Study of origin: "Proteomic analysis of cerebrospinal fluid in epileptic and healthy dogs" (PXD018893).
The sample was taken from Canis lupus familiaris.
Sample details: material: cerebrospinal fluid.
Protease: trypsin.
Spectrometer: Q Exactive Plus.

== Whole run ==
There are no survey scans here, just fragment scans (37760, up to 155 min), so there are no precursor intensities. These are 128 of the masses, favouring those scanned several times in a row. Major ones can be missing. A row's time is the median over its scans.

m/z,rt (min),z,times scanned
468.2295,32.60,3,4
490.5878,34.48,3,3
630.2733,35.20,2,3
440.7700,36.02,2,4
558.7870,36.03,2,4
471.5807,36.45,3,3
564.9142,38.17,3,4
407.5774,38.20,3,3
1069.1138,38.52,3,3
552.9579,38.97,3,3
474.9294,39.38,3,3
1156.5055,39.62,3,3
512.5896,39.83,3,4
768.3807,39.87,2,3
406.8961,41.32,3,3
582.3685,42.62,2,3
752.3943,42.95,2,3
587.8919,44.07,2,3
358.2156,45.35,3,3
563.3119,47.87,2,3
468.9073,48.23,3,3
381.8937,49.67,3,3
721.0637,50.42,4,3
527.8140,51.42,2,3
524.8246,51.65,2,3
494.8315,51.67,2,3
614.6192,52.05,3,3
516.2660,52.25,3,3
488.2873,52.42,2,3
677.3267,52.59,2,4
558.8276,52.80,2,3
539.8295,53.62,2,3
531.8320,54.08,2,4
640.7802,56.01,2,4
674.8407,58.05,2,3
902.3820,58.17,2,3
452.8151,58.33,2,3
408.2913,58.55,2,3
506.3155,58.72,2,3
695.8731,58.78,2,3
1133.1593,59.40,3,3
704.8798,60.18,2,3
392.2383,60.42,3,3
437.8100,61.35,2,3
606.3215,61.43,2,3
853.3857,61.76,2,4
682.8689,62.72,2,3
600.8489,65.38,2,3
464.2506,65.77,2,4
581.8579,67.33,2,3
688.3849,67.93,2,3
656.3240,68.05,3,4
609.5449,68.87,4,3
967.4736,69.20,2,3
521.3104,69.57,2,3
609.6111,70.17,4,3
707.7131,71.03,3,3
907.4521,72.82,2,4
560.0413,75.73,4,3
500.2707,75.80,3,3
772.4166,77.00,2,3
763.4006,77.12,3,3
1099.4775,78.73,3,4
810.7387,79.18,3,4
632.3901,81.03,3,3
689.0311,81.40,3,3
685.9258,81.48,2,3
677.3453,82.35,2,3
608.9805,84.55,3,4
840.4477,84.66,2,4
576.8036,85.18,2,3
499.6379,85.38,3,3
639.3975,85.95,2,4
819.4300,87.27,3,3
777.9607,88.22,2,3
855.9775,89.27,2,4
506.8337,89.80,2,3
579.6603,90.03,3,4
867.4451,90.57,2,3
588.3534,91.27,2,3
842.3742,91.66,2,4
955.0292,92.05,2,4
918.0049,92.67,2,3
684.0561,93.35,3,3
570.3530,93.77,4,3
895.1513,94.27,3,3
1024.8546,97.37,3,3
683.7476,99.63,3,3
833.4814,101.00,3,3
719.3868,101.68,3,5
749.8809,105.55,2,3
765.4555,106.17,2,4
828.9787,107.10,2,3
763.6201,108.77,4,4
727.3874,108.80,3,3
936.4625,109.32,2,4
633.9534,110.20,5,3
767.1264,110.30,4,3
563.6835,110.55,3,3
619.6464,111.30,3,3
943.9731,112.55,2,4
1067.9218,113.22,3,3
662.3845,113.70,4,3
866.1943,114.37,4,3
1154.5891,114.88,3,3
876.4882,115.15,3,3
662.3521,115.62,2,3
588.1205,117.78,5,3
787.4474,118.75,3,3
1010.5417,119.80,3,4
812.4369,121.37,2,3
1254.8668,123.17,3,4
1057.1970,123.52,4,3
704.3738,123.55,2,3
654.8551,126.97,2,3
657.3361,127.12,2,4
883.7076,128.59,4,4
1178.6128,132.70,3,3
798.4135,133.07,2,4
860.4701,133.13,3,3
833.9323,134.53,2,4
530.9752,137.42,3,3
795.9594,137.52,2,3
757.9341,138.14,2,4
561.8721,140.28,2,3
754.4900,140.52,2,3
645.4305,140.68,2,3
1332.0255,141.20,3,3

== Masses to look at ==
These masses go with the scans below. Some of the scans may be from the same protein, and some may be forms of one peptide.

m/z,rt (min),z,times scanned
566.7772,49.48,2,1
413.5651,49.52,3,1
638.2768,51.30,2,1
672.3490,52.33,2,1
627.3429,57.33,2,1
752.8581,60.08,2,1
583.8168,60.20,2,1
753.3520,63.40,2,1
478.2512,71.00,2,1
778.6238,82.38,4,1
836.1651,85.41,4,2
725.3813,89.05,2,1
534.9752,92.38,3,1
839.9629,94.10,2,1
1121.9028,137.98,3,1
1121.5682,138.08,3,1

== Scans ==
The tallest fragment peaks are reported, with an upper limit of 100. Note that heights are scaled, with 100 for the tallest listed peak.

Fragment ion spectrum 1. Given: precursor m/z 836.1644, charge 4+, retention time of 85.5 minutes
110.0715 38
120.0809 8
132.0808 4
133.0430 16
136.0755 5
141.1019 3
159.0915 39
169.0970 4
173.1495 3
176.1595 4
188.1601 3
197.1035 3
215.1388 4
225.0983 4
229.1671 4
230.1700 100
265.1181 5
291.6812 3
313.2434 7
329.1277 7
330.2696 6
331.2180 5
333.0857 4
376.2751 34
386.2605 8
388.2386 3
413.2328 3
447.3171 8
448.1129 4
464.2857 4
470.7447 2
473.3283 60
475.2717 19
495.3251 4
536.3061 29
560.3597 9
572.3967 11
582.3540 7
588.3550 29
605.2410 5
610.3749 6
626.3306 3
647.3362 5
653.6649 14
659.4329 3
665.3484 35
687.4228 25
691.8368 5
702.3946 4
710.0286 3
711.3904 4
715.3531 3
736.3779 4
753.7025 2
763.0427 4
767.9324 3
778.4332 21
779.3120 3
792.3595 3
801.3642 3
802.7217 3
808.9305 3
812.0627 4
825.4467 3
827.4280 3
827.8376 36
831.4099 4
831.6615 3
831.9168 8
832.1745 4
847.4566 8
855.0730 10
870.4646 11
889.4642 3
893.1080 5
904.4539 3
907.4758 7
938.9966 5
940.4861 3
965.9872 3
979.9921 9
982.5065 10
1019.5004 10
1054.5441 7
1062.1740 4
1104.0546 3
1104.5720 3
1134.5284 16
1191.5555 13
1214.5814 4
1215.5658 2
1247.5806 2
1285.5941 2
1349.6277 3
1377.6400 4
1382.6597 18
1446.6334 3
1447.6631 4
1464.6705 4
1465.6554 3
Fragment matches:
  110.0715 immonium H
  120.0809 immonium F
  133.0430 immonium C(cam)
  141.1019 int(PA-CO)
  159.0915 immonium W
  169.0970 int(PA)
  197.1035 int(SH-CO)
  225.0983 int(SH)
  230.1700 intact tag
  329.1277 int(PAC[Carbamidomethyl])
  331.2180 b1
  333.0857 int(C[Carbamidomethyl]GD)
  376.2751 y1
  388.2386 b2
  448.1129 int(C[Carbamidomethyl]GDD)
  475.2717 b3
  495.3251 int(HK[TMT6plex])
  536.3061 y2
  560.3597 a4
  582.3540 int(SHK[TMT6plex])
  588.3550 b4
  605.2410 int(PAC[Carbamidomethyl]FE)
  626.3306 y11(3+)
  647.3362 y3-H2O
  653.6649 b14(3+)
  659.4329 a5
  665.3484 y3
  687.4228 b5
  691.8368 y9(2+)
  736.3779 y14(3+)
  763.0427 b17(3+)
  778.4332 y4
  792.3595 b13-H2O(2+)
  801.3642 b13(2+)
  812.0627 b18(3+)
  831.4099 prec-H2O(4+)
  831.6615 prec-NH3(4+)
  831.9168 prec-NH3(4+) iso1
  832.1745 prec-NH3(4+) iso2
  847.4566 b6
  855.0730 b19(3+)
  870.4646 y10(2+)
  889.4642 y5-H2O
  907.4758 y5
  938.9966 y11(2+)
  979.9921 b14(2+)
  982.5065 y12(2+)
  1019.5004 b8
  1054.5441 y6
  1104.0546 y14(2+)
  1134.5284 b9
  1191.5555 b10
  1214.5814 y7
  1349.6277 a11
  1377.6400 b11
  1382.6597 y9
  1464.6705 b12
Shortlist: {"[TMT6plex]-TGSIVC[Carbamidomethyl]GDDGWSHK[TMT6plex]PAC[Carbamidomethyl]FEIEC[Carbamidomethyl]K[TMT6plex] via the M+1 peak": 0.99}

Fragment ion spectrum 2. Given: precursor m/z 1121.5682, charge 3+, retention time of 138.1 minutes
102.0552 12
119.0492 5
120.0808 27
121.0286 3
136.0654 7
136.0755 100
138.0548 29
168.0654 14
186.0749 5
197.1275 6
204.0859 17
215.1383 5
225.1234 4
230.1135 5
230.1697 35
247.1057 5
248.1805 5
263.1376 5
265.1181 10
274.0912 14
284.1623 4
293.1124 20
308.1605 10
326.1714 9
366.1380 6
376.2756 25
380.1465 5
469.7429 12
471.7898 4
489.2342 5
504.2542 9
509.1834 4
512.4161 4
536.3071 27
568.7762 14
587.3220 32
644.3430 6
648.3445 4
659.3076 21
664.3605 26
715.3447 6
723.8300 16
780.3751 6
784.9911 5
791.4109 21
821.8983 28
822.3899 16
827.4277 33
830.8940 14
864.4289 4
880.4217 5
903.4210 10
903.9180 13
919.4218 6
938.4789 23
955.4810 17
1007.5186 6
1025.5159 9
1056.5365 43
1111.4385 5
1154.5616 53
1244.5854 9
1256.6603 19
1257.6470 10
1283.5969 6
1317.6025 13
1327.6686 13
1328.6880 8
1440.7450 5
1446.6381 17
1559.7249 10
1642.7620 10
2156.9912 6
Fragment matches:
  102.0552 immonium E
  120.0808 immonium F
  136.0755 immonium Y
  197.1275 int(LT-H2O)
  215.1383 int(LT)
  230.1135 int(TQ)
  230.1697 intact tag
  247.1057 int(TY-H2O)
  263.1376 int(YV)
  265.1181 int(TY)
  293.1124 int(EY)
  376.2756 y1
  380.1465 int(SEY)
  469.7429 y5-NH3(2+)
  509.1834 int(SEYE)
  536.3071 y2
  587.3220 b3
  644.3430 b4
  664.3605 y3
  791.4109 b5
  827.4277 y4
  938.4789 b6
  955.4810 y5
  1007.5186 b7-H2O
  1025.5159 b7
  1056.5365 y6
  1154.5616 b8
  1256.6603 y8
  1317.6025 b9
  1327.6686 y9
  1440.7450 y10
  1446.6381 b10
  1559.7249 b11
  1642.7620 b12-H2O
Shortlist: {"[TMT6plex]-IEN[Deamidated]GFFSEYELTYVLATVTQYQC[Carbamidomethyl]K[TMT6plex]": 0.95}

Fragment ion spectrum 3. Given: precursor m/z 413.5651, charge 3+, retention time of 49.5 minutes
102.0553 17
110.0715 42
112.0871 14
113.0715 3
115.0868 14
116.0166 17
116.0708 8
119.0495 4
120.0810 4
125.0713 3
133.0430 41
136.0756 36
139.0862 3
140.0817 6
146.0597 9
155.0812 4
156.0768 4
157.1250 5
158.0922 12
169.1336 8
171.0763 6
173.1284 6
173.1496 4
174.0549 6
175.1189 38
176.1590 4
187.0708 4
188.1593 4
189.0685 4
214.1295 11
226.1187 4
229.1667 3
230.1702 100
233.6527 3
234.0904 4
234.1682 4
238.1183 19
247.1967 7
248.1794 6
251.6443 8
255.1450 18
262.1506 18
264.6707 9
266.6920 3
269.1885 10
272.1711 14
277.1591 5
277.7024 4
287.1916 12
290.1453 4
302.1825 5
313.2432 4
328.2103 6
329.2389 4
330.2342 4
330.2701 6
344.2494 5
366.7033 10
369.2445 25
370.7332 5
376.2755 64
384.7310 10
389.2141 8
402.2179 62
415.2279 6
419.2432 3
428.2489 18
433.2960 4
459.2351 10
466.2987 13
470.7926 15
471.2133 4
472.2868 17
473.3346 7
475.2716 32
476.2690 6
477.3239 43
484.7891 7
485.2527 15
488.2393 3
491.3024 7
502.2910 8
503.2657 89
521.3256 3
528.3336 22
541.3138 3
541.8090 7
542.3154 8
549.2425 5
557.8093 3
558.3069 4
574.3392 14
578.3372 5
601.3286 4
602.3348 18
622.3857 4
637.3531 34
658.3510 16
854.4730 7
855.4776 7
Fragment matches:
  133.0430 immonium C(cam)
  230.1702 intact tag
  287.1916 b1
  376.2755 y1
  402.2179 b2
  419.2432 y5(2+)
  475.2716 a3
  477.3239 y2
  485.2527 b3-H2O
  503.2657 b3
  574.3392 a4
  602.3348 b4
  637.3531 y3
Shortlist: {"[TMT6plex]-GDTVC[Carbamidomethyl]TK[TMT6plex]": 0.98}

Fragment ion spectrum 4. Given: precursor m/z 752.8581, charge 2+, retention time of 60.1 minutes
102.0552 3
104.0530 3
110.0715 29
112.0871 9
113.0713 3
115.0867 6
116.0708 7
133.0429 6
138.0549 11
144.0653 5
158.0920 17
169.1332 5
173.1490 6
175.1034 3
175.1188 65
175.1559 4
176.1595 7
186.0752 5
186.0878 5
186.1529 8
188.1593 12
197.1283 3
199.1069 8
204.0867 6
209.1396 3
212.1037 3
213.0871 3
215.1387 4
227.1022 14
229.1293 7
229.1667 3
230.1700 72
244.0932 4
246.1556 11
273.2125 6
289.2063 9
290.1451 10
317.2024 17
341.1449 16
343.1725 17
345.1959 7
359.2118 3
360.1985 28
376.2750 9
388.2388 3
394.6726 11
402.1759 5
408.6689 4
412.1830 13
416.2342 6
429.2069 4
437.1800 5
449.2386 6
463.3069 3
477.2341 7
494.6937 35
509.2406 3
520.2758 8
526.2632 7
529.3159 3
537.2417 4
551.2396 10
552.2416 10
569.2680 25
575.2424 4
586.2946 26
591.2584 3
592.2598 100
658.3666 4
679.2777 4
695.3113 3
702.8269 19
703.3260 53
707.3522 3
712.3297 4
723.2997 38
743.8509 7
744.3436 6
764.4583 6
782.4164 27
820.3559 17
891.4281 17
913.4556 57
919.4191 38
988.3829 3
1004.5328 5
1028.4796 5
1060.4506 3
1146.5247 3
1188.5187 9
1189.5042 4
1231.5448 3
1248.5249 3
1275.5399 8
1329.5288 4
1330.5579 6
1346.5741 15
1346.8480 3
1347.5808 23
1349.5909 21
Fragment matches:
  102.0552 immonium E
  104.0530 immonium M
  112.0871 immonium R-NH3
  133.0429 immonium C(cam)
  158.0920 y1-NH3
  169.1332 int(PV-CO)
  175.1188 y1
  186.0878 int(NA)
  197.1283 int(PV)
  199.1069 int(PE-CO)
  227.1022 int(PE)
  229.1293 y2-NH3
  230.1700 intact tag
  244.0932 int(EN)
  246.1556 y2
  289.2063 a1
  317.2024 b1
  341.1449 int(PEN)
  343.1725 y3-NH3
  360.1985 y3
  412.1830 int(PENA)
  449.2386 a2
  477.2341 b2
  569.2680 y5-NH3
  586.2946 y5
  592.2598 b3
  723.2997 b4
  743.8509 prec-H2O(2+)
  744.3436 prec-NH3(2+)
  782.4164 y7
  820.3559 b5
  891.4281 a6
  913.4556 y8
  919.4191 b6
  1028.4796 y9
  1188.5187 y10
Shortlist: {"[TMT6plex]-SC[Carbamidomethyl]DMPVPENAR": 0.99}

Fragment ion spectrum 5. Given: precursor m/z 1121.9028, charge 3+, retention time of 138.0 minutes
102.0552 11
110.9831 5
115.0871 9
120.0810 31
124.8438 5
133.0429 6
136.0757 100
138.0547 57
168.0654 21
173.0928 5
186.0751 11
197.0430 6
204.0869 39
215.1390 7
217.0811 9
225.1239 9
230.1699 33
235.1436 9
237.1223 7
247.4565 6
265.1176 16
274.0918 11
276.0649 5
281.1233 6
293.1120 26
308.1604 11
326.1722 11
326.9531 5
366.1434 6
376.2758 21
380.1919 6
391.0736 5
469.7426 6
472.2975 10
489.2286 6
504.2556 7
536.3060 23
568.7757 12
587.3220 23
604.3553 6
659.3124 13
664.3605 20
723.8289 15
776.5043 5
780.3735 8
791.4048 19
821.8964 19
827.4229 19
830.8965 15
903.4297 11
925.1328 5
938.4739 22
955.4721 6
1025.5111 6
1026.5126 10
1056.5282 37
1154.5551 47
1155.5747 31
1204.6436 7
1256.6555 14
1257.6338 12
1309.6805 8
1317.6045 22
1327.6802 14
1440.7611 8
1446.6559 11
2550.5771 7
Fragment matches:
  102.0552 immonium E
  120.0810 immonium F
  133.0429 immonium C(cam)
  136.0757 immonium Y
  173.0928 int(AT)
  215.1390 int(LT)
  217.0811 int(SE)
  230.1699 intact tag
  237.1223 int(TY-CO)
  265.1176 int(TY)
  293.1120 int(EY)
  376.2758 y1
  472.2975 b2
  536.3060 y2
  587.3220 b3
  664.3605 y3
  791.4048 b5
  827.4229 y4
  938.4739 b6
  955.4721 y5
  1025.5111 b7
  1026.5126 b7 iso1
  1056.5282 y6
  1154.5551 b8
  1155.5747 y7
  1256.6555 y8
  1309.6805 y9-H2O
  1317.6045 b9
  1327.6802 y9
  1440.7611 y10
  1446.6559 b10
Shortlist: {"[TMT6plex]-IEN[Deamidated]GFFSEYELTYVLATVTQYQC[Carbamidomethyl]K[TMT6plex] via the M+1 peak": 0.90}

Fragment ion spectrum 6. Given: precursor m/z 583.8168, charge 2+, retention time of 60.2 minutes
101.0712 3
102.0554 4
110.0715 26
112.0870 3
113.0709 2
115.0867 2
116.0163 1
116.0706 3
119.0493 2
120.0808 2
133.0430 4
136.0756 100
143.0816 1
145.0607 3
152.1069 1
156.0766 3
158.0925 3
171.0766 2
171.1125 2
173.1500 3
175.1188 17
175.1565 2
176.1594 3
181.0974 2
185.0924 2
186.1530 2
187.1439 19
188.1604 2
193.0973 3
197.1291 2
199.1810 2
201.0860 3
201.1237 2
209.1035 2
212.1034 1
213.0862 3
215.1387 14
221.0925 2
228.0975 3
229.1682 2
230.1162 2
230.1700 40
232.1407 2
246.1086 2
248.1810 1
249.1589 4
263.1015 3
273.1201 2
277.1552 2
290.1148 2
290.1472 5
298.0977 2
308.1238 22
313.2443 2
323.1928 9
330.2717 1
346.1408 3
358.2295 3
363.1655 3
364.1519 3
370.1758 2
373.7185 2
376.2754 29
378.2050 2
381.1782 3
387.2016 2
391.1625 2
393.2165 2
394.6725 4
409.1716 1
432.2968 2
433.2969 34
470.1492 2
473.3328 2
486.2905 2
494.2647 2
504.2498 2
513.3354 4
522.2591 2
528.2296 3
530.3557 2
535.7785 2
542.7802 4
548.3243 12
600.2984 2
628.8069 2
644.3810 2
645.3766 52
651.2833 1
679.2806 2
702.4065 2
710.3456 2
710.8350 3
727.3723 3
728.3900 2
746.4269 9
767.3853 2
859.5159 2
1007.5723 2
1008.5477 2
Fragment matches:
  136.0756 immonium Y
  145.0607 b2
  185.0924 int(PD-CO)
  187.1439 int(LT-CO)
  193.0973 int(GY-CO)
  197.1291 int(LT-H2O)
  213.0862 int(PD)
  215.1387 int(LT)
  221.0925 int(GY)
  230.1700 intact tag
  249.1589 int(YL-CO)
  277.1552 int(YL)
  290.1148 b3-H2O
  308.1238 b3
  323.1928 y4(2+)
  373.7185 y5(2+)
  376.2754 y1
  378.2050 int(YLT)
  433.2969 y2
  494.2647 a5
  504.2498 b5-H2O
  522.2591 b5
  548.3243 y3
  645.3766 y4
  746.4269 y5
  859.5159 y6
Shortlist: {"SGYLTPDGK[TMT6plex]": 0.99}

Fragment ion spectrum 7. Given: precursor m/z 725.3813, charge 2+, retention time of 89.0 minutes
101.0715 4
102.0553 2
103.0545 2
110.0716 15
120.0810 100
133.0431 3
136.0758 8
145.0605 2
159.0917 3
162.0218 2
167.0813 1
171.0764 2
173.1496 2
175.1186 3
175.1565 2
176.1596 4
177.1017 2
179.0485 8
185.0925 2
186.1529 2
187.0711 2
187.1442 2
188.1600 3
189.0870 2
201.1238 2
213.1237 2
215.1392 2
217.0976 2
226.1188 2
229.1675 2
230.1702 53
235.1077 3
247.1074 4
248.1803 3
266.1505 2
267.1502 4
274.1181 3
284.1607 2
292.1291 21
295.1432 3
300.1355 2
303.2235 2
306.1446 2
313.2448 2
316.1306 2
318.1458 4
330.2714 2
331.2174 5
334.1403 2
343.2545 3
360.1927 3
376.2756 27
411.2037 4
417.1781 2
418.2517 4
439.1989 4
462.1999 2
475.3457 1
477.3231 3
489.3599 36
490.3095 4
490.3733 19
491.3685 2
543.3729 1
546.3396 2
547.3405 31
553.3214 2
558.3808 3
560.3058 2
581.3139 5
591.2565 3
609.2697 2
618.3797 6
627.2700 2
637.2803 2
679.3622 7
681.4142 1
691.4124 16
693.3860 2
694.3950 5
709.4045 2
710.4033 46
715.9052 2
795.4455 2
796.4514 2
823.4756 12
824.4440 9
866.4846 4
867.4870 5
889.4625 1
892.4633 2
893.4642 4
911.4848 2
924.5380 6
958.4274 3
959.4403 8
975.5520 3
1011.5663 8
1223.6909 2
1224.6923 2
Fragment matches:
  120.0810 immonium F
  136.0758 immonium Y
  145.0605 b2
  171.0764 int(ST-H2O)
  187.1442 int(TI-CO)
  189.0870 int(ST)
  215.1392 int(TI)
  217.0976 int(FS-H2O)
  230.1702 intact tag
  235.1077 int(FS)
  267.1502 int(FF-CO)
  274.1181 b3-H2O
  292.1291 b3
  295.1432 int(FF)
  376.2756 y1
  411.2037 a4
  439.1989 b4
  547.3405 y3
  609.2697 b6-H2O
  710.4033 y4
  924.5380 y6
  1011.5663 y7
Shortlist: {"SGFFSTIYGNK[TMT6plex]": 0.99}

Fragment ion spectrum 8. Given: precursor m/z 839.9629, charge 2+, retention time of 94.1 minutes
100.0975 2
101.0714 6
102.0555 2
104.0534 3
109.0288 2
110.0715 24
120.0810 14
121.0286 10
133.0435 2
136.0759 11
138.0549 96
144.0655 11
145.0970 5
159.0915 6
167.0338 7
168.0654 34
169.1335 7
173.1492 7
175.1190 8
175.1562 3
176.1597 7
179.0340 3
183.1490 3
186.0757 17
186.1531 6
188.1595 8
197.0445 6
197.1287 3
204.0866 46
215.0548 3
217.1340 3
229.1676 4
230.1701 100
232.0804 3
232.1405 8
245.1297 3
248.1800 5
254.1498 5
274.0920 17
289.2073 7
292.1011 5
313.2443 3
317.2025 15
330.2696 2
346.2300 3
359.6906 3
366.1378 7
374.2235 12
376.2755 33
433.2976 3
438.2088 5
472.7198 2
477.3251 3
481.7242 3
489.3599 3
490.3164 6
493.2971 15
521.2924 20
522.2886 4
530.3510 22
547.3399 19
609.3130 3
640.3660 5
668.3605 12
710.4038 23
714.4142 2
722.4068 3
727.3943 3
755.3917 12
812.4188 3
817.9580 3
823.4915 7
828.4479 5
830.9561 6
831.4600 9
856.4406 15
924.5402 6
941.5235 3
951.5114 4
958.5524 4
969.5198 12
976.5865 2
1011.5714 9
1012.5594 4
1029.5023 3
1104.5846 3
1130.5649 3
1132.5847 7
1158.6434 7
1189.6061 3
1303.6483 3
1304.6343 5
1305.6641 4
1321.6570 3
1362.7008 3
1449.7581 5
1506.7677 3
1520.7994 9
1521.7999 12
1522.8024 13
Relative to scan 7, this peptide measures about 229.16 Da heavier. Recurring here: scan 7's y1, y3, y4, y6 and y7. Shifted by that mass: that scan's b2 to 374.2235, b3 to 521.2924, b4 to 668.3605.
Fragment matches:
  120.0810 immonium F
  136.0759 immonium Y
  230.1701 intact tag
  289.2073 a1
  317.2025 b1
  346.2300 a2
  374.2235 b2
  376.2755 y1
  490.3164 y2
  493.2971 a3
  521.2924 b3
  547.3399 y3
  640.3660 a4
  668.3605 b4
  710.4038 y4
  727.3943 a5
  755.3917 b5
  823.4915 y5
  828.4479 a6
  830.9561 prec-H2O(2+)
  831.4600 prec-NH3(2+)
  856.4406 b6
  924.5402 y6
  941.5235 a7
  951.5114 b7-H2O
  969.5198 b7
  1011.5714 y7
  1132.5847 b8
  1158.6434 y8
  1189.6061 b9
  1303.6483 b10
Shortlist: {"[TMT6plex]-SGFFSTIYGNK[TMT6plex]": 0.99}

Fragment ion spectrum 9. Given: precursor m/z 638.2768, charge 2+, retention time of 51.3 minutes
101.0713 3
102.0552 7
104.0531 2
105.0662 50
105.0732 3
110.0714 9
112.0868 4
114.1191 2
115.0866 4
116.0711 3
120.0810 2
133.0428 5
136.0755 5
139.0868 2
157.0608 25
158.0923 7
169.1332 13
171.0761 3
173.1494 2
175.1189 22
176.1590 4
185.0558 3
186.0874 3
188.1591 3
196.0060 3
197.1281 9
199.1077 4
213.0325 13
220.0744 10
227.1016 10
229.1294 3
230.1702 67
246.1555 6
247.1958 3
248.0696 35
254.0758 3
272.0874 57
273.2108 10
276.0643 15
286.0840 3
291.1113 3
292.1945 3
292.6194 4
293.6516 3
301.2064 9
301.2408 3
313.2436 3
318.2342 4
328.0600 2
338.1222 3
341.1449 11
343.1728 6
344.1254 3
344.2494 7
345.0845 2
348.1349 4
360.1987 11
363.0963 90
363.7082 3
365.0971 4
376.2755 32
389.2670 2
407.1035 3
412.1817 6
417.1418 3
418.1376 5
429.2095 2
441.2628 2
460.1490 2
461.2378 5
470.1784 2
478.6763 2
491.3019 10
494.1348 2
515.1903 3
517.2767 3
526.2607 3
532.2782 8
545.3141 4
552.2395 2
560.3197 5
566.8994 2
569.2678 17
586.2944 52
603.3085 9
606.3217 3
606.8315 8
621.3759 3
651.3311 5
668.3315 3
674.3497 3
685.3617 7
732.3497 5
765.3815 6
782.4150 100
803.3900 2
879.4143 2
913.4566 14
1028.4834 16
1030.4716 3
Relative to scan 4, this peptide measures about 229.16 Da lighter. The peaks in common include that scan's y1, y2, y3, y5, y7, y8 and y9. Shifted by that mass: scan 4's b2 to 248.0696, b3 to 363.0963, b4 to 494.1348.
Fragment matches:
  102.0552 immonium E
  104.0531 immonium M
  112.0868 immonium R-NH3
  133.0428 immonium C(cam)
  158.0923 y1-NH3
  169.1332 int(PV-CO)
  175.1189 y1
  186.0874 int(NA)
  197.1281 int(PV)
  199.1077 int(PE-CO)
  220.0744 a2
  227.1016 int(PE)
  229.1294 y2-NH3
  246.1555 y2
  248.0696 b2
  276.0643 int(C[Carbamidomethyl]D)
  293.6516 y5(2+)
  341.1449 int(PEN)
  343.1728 y3-NH3
  344.1254 int(DMP)
  345.0845 b3-H2O
  360.1987 y3
  363.0963 b3
  407.1035 int(C[Carbamidomethyl]DM)
  412.1817 int(PENA)
  494.1348 b4
  569.2678 y5-NH3
  586.2944 y5
  668.3315 y6-NH3
  685.3617 y6
  765.3815 y7-NH3
  782.4150 y7
  913.4566 y8
  1028.4834 y9
Shortlist: {"SC[Carbamidomethyl]DMPVPENAR": 0.99}

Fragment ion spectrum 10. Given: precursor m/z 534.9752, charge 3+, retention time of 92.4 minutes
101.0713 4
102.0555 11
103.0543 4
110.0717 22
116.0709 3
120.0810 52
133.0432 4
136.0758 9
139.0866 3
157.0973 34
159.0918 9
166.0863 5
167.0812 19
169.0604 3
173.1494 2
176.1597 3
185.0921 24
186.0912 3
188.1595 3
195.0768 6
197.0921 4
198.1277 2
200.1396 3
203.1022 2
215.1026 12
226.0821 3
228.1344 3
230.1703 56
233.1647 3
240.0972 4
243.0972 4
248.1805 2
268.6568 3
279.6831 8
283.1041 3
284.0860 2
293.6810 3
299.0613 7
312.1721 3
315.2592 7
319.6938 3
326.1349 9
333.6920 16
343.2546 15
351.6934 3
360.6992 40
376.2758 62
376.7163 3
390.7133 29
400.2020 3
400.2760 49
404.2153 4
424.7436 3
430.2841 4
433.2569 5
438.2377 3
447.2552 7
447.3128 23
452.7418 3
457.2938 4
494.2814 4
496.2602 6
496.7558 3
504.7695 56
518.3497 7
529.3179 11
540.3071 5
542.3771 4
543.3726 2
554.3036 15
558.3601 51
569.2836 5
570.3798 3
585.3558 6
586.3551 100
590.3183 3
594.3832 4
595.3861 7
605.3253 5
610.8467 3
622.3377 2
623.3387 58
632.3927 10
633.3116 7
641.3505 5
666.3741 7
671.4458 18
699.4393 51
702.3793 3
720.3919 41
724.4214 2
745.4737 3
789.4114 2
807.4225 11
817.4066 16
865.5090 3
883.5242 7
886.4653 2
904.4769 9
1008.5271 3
Fragment matches:
  133.0432 immonium C(cam)
  157.0973 int(PS-CO)
  159.0918 immonium W
  167.0812 int(PS-H2O)
  185.0921 int(PS)
  230.1703 intact tag
  268.6568 y2(2+)
  312.1721 y3(2+)
  315.2592 a1
  343.2546 b1
  351.6934 y4-H2O(2+)
  360.6992 y4(2+)
  376.2758 y1
  400.2760 b2
  404.2153 y5(2+)
  452.7418 y6(2+)
  558.3601 a3
  586.3551 b3
  605.3253 y3-H2O
  623.3387 y3
  671.4458 a4
  699.4393 b4
  702.3793 y4-H2O
  720.3919 y4
  789.4114 y5-H2O
  807.4225 y5
  865.5090 b6-H2O
  883.5242 b6
  886.4653 y6-H2O
  904.4769 y6
Shortlist: {"[TMT6plex]-LGWIPSPSC[Carbamidomethyl]K[TMT6plex]": 0.99}
Probable second peptide in the scan: [TMT6plex]-LGEHNIDVLEGNEQFINAAK[TMT6plex]/5 at m/z 534.69, with y2 447.3128, y3 518.3497, b3 529.3179, y4 632.3927, b4 666.3741, y5 745.4737, b7 1008.5271

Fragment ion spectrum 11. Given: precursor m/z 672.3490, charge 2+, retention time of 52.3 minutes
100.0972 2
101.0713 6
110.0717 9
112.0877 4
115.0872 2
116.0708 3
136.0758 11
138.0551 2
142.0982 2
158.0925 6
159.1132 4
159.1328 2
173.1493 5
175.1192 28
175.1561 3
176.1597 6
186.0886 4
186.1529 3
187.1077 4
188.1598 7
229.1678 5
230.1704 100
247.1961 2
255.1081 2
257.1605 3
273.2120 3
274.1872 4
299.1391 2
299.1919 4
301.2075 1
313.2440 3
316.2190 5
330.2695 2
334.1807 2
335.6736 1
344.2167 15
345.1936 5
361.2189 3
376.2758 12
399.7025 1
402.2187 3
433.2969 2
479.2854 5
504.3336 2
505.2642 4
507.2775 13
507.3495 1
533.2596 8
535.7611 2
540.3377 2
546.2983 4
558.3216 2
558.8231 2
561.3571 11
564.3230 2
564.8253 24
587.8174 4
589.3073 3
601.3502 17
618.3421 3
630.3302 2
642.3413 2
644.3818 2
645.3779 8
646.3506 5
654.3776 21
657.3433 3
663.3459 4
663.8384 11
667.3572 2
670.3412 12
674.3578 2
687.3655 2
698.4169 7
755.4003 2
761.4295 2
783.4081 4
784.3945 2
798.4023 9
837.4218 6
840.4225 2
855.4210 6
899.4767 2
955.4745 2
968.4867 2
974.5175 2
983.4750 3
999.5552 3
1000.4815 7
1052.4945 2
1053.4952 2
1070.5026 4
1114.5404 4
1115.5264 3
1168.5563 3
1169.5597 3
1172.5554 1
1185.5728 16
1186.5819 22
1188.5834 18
Fragment matches:
  101.0713 immonium Q
  112.0877 immonium R-NH3
  136.0758 immonium Y
  158.0925 y1-NH3
  175.1192 y1
  230.1704 intact tag
  257.1605 y2-NH3
  274.1872 y2
  316.2190 a1
  344.2167 b1
  361.2189 y3
  479.2854 a2
  507.2775 b2
  546.2983 y5
  642.3413 a3
  663.3459 prec-H2O(2+)
  663.8384 prec-NH3(2+)
  670.3412 b3
  674.3578 y6
  798.4023 b4
  837.4218 y7
  855.4210 b5
  983.4750 b6
  1000.4815 y8
  1052.4945 b7-H2O
  1053.4952 b7-NH3
  1070.5026 b7
Shortlist: {"[TMT6plex]-NYYQGQSVR": 0.99}

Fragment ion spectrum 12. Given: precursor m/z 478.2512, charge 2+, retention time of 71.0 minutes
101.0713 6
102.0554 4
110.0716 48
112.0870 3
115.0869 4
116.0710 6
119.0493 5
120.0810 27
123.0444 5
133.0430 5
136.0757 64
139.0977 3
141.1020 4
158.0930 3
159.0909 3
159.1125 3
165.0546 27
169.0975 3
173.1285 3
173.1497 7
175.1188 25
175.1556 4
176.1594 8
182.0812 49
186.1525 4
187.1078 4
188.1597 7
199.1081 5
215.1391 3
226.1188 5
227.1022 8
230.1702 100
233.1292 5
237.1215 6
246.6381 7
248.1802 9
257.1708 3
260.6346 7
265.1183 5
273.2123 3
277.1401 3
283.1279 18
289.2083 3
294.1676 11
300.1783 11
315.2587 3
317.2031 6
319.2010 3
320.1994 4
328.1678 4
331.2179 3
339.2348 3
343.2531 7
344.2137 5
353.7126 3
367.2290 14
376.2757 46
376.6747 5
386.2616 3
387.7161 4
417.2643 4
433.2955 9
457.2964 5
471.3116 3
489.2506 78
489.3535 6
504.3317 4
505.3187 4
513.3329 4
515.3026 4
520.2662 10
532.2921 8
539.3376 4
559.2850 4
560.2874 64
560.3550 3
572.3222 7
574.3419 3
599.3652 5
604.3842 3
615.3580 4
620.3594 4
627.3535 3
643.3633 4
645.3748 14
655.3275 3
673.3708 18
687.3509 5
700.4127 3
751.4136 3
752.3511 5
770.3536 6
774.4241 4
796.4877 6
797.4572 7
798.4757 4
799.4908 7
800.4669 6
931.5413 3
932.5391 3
Fragment matches:
  136.0757 immonium Y
  182.0812 y1
  230.1702 intact tag
  265.1183 y2-H2O
  283.1279 y2
  289.2083 a1
  317.2031 b1
  489.2506 b3
  532.2921 a4
  560.2874 b4
  645.3748 a5
  673.3708 b5
  774.4241 b6
Shortlist: {"[TMT6plex]-SGDAITY": 0.95}

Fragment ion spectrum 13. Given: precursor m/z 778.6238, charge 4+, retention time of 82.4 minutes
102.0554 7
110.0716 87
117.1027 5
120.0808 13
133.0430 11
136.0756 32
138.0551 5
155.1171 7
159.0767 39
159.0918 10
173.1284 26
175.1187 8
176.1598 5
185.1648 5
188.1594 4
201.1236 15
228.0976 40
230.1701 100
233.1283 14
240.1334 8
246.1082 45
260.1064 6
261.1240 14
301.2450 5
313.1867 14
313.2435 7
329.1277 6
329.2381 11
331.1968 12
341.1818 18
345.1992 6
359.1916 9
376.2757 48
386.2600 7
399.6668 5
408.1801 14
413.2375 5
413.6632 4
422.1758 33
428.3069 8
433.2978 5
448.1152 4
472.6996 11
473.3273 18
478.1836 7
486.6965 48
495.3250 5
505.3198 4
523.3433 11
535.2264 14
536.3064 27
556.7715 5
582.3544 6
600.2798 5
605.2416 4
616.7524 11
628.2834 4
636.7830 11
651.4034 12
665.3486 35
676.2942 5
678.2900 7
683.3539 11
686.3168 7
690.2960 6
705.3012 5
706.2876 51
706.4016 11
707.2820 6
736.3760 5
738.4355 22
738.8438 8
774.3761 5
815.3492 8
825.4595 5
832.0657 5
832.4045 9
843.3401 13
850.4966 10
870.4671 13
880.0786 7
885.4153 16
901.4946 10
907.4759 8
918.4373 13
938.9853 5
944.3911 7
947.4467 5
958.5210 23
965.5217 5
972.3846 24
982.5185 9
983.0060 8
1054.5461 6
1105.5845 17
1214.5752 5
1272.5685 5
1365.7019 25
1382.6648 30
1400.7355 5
Fragment matches:
  102.0554 immonium E
  110.0716 immonium H
  120.0808 immonium F
  133.0430 immonium C(cam)
  159.0767 b2
  159.0918 immonium W
  228.0976 b3-H2O
  230.1701 intact tag
  246.1082 b3
  329.1277 int(PAC[Carbamidomethyl])
  331.1968 a4
  341.1818 b4-H2O
  359.1916 b4
  376.2757 y1
  448.1152 int(C[Carbamidomethyl]GDD)
  536.3064 y2
  582.3544 int(SHK[TMT6plex])
  600.2798 b6-H2O
  605.2416 int(PAC[Carbamidomethyl]FE)
  665.3486 y3
  736.3760 y14(3+)
  774.3761 prec-NH3(4+)
  832.0657 y17(3+)
  832.4045 y17(3+) iso1
  870.4671 y10(2+)
  885.4153 y18(3+)
  907.4759 y5
  918.4373 y19(3+)
  938.9853 y11(2+)
  982.5185 y12(2+)
  1054.5461 y6
  1214.5752 y7
  1382.6648 y9
Shortlist: {"TGSIVC[Carbamidomethyl]GDDGWSHK[TMT6plex]PAC[Carbamidomethyl]FEIEC[Carbamidomethyl]K[TMT6plex]": 0.99}

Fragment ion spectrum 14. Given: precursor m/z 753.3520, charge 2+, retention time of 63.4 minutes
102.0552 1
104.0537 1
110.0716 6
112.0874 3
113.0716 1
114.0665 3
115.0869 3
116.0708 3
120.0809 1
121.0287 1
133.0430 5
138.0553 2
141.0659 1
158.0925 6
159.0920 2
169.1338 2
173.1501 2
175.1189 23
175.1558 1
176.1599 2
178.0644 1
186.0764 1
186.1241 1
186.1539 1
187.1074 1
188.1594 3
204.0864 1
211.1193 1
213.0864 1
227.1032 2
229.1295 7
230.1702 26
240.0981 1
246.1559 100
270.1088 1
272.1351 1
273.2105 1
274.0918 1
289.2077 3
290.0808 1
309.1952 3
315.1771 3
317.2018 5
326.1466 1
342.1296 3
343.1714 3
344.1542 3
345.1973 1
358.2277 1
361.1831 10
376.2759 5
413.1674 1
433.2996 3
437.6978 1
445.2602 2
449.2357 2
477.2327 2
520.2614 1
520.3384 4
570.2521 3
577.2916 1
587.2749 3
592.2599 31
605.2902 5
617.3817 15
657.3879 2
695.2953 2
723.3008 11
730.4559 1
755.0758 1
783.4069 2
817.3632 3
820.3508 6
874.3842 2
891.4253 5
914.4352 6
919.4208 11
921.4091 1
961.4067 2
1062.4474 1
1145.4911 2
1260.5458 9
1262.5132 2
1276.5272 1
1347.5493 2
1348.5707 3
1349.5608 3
Compared with scan 4, this peptide measures about 0.99 Da heavier. Recurring here: that scan's b1, b2, b3, b4, b5, b6, y1 and y2. Shifted by that mass: that scan's y3 to 361.1831, y5 to 587.2749, y7 to 783.4069, y8 to 914.4352.
Fragment matches:
  102.0552 immonium E
  104.0537 immonium M
  112.0874 immonium R-NH3
  133.0430 immonium C(cam)
  158.0925 y1-NH3
  175.1189 y1
  227.1032 int(PE)
  229.1295 y2-NH3
  230.1702 intact tag
  246.1559 y2
  289.2077 a1
  317.2018 b1
  342.1296 int(PEN[Deamidated])
  343.1714 y3-H2O
  344.1542 y3-NH3
  361.1831 y3
  413.1674 int(PEN[Deamidated]A)
  449.2357 a2
  477.2327 b2
  570.2521 y5-NH3
  587.2749 y5
  592.2599 b3
  723.3008 b4
  783.4069 y7
  820.3508 b5
  891.4253 a6
  914.4352 y8
  919.4208 b6
  1260.5458 b9
Shortlist: {"[TMT6plex]-SC[Carbamidomethyl]DMPVPEN[Deamidated]AR": 0.99}

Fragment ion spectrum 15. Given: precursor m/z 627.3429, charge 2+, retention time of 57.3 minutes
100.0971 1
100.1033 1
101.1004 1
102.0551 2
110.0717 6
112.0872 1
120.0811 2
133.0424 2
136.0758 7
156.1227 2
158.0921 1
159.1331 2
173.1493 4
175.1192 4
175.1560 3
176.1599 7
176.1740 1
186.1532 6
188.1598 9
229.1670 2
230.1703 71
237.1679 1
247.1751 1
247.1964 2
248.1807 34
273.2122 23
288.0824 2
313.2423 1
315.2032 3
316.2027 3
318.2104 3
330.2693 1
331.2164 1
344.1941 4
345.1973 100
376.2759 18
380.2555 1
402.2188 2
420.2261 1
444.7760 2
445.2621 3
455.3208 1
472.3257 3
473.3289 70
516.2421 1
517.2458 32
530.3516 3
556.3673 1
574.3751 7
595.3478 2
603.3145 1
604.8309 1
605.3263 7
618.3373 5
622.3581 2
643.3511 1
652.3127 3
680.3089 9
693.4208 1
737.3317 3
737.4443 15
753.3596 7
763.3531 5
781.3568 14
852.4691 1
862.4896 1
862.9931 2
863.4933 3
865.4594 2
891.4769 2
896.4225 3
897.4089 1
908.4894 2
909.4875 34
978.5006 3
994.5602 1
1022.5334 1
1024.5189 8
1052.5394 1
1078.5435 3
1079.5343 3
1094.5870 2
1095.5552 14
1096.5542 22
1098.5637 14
Fragment matches:
  136.0758 immonium Y
  230.1703 intact tag
  345.1973 b1
  376.2759 y1
  402.2188 b2
  455.3208 y2-H2O
  473.3289 y2
  517.2458 b3
  556.3673 y3-H2O
  574.3751 y3
  618.3373 prec-H2O(2+)
  652.3127 a4
  680.3089 b4
  737.4443 y4
  753.3596 a5
  763.3531 b5-H2O
  781.3568 b5
  852.4691 y5
  891.4769 y6-H2O
  909.4875 y6
Shortlist: {"[TMT6plex]-N[Deamidated]GDYTPK[TMT6plex]": 0.99}

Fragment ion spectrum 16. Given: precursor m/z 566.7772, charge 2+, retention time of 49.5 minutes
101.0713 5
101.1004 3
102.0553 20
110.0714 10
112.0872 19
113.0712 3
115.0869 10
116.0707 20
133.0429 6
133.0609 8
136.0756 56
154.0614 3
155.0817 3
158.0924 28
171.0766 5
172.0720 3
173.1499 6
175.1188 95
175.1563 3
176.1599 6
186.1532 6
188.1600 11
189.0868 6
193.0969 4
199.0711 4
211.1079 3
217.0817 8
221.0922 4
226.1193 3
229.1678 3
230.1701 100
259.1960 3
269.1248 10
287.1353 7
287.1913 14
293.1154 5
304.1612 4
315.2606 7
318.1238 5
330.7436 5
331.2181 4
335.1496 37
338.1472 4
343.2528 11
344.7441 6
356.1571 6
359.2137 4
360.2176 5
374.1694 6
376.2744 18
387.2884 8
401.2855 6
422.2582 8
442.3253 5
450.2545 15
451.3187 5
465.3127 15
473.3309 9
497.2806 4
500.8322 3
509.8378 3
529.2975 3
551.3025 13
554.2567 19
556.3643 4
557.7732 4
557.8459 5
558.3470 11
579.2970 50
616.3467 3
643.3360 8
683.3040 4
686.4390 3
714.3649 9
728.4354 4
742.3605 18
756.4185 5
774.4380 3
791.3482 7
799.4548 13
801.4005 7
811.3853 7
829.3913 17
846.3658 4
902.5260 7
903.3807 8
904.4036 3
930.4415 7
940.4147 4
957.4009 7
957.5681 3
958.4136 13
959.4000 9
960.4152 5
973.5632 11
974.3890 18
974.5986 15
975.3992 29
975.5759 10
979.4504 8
Fragment matches:
  102.0553 immonium E
  112.0872 immonium R-NH3
  136.0756 immonium Y
  158.0924 y1-NH3
  175.1188 y1
  230.1701 intact tag
  259.1960 a1
  287.1353 y2-NH3
  287.1913 b1
  304.1612 y2
  374.1694 y3-NH3
  422.2582 a2
  450.2545 b2
  551.3025 a3
  554.2567 y4
  557.7732 prec-H2O(2+)
  579.2970 b3
  683.3040 y5
  714.3649 a4
  742.3605 b4
  801.4005 a5
  811.3853 b5-H2O
  829.3913 b5
  846.3658 y6
Shortlist: {"[TMT6plex]-GYEYSER": 0.99}

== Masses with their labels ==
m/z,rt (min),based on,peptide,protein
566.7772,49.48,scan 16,[TMT6plex]-GYEYSER,CFH
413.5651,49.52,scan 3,[TMT6plex]-GDTVC[Carbamidomethyl]TK[TMT6plex],CFH
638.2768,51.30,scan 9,SC[Carbamidomethyl]DMPVPENAR,CFH
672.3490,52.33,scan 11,[TMT6plex]-NYYQGQSVR,CFH
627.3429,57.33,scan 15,[TMT6plex]-N[Deamidated]GDYTPK[TMT6plex],CFH
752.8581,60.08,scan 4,[TMT6plex]-SC[Carbamidomethyl]DMPVPENAR,CFH
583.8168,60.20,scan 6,SGYLTPDGK[TMT6plex],CFH
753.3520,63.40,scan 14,[TMT6plex]-SC[Carbamidomethyl]DMPVPEN[Deamidated]AR,CFH
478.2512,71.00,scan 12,[TMT6plex]-SGDAITY,CFH
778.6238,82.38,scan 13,TGSIVC[Carbamidomethyl]GDDGWSHK[TMT6plex]PAC[Carbamidomethyl]FEIEC[Carbamidomethyl]K[TMT6plex],CFH
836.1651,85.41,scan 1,[TMT6plex]-TGSIVC[Carbamidomethyl]GDDGWSHK[TMT6plex]PAC[Carbamidomethyl]FEIEC[Carbamidomethyl]K[TMT6plex] via the M+1 peak,CFH
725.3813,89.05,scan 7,SGFFSTIYGNK[TMT6plex],CFH
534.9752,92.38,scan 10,[TMT6plex]-LGWIPSPSC[Carbamidomethyl]K[TMT6plex],CFH
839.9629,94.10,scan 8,[TMT6plex]-SGFFSTIYGNK[TMT6plex],CFH
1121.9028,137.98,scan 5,[TMT6plex]-IEN[Deamidated]GFFSEYELTYVLATVTQYQC[Carbamidomethyl]K[TMT6plex] via the M+1 peak,CFH
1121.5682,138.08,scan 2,[TMT6plex]-IEN[Deamidated]GFFSEYELTYVLATVTQYQC[Carbamidomethyl]K[TMT6plex],CFH

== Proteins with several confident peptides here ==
- Scans 1, 2, 3, 4, 5, 6, 7, 8, 9, 10, 11, 12, 13, 14, 15 and 16: 11 peptides of Complement factor H (CFH, A0A8C0S2A6). These scans cover residues 240-263, 274-280, 286-292, 296-306, 402-410, 452-484, 505-515 and 544-566 of its 1233 residues.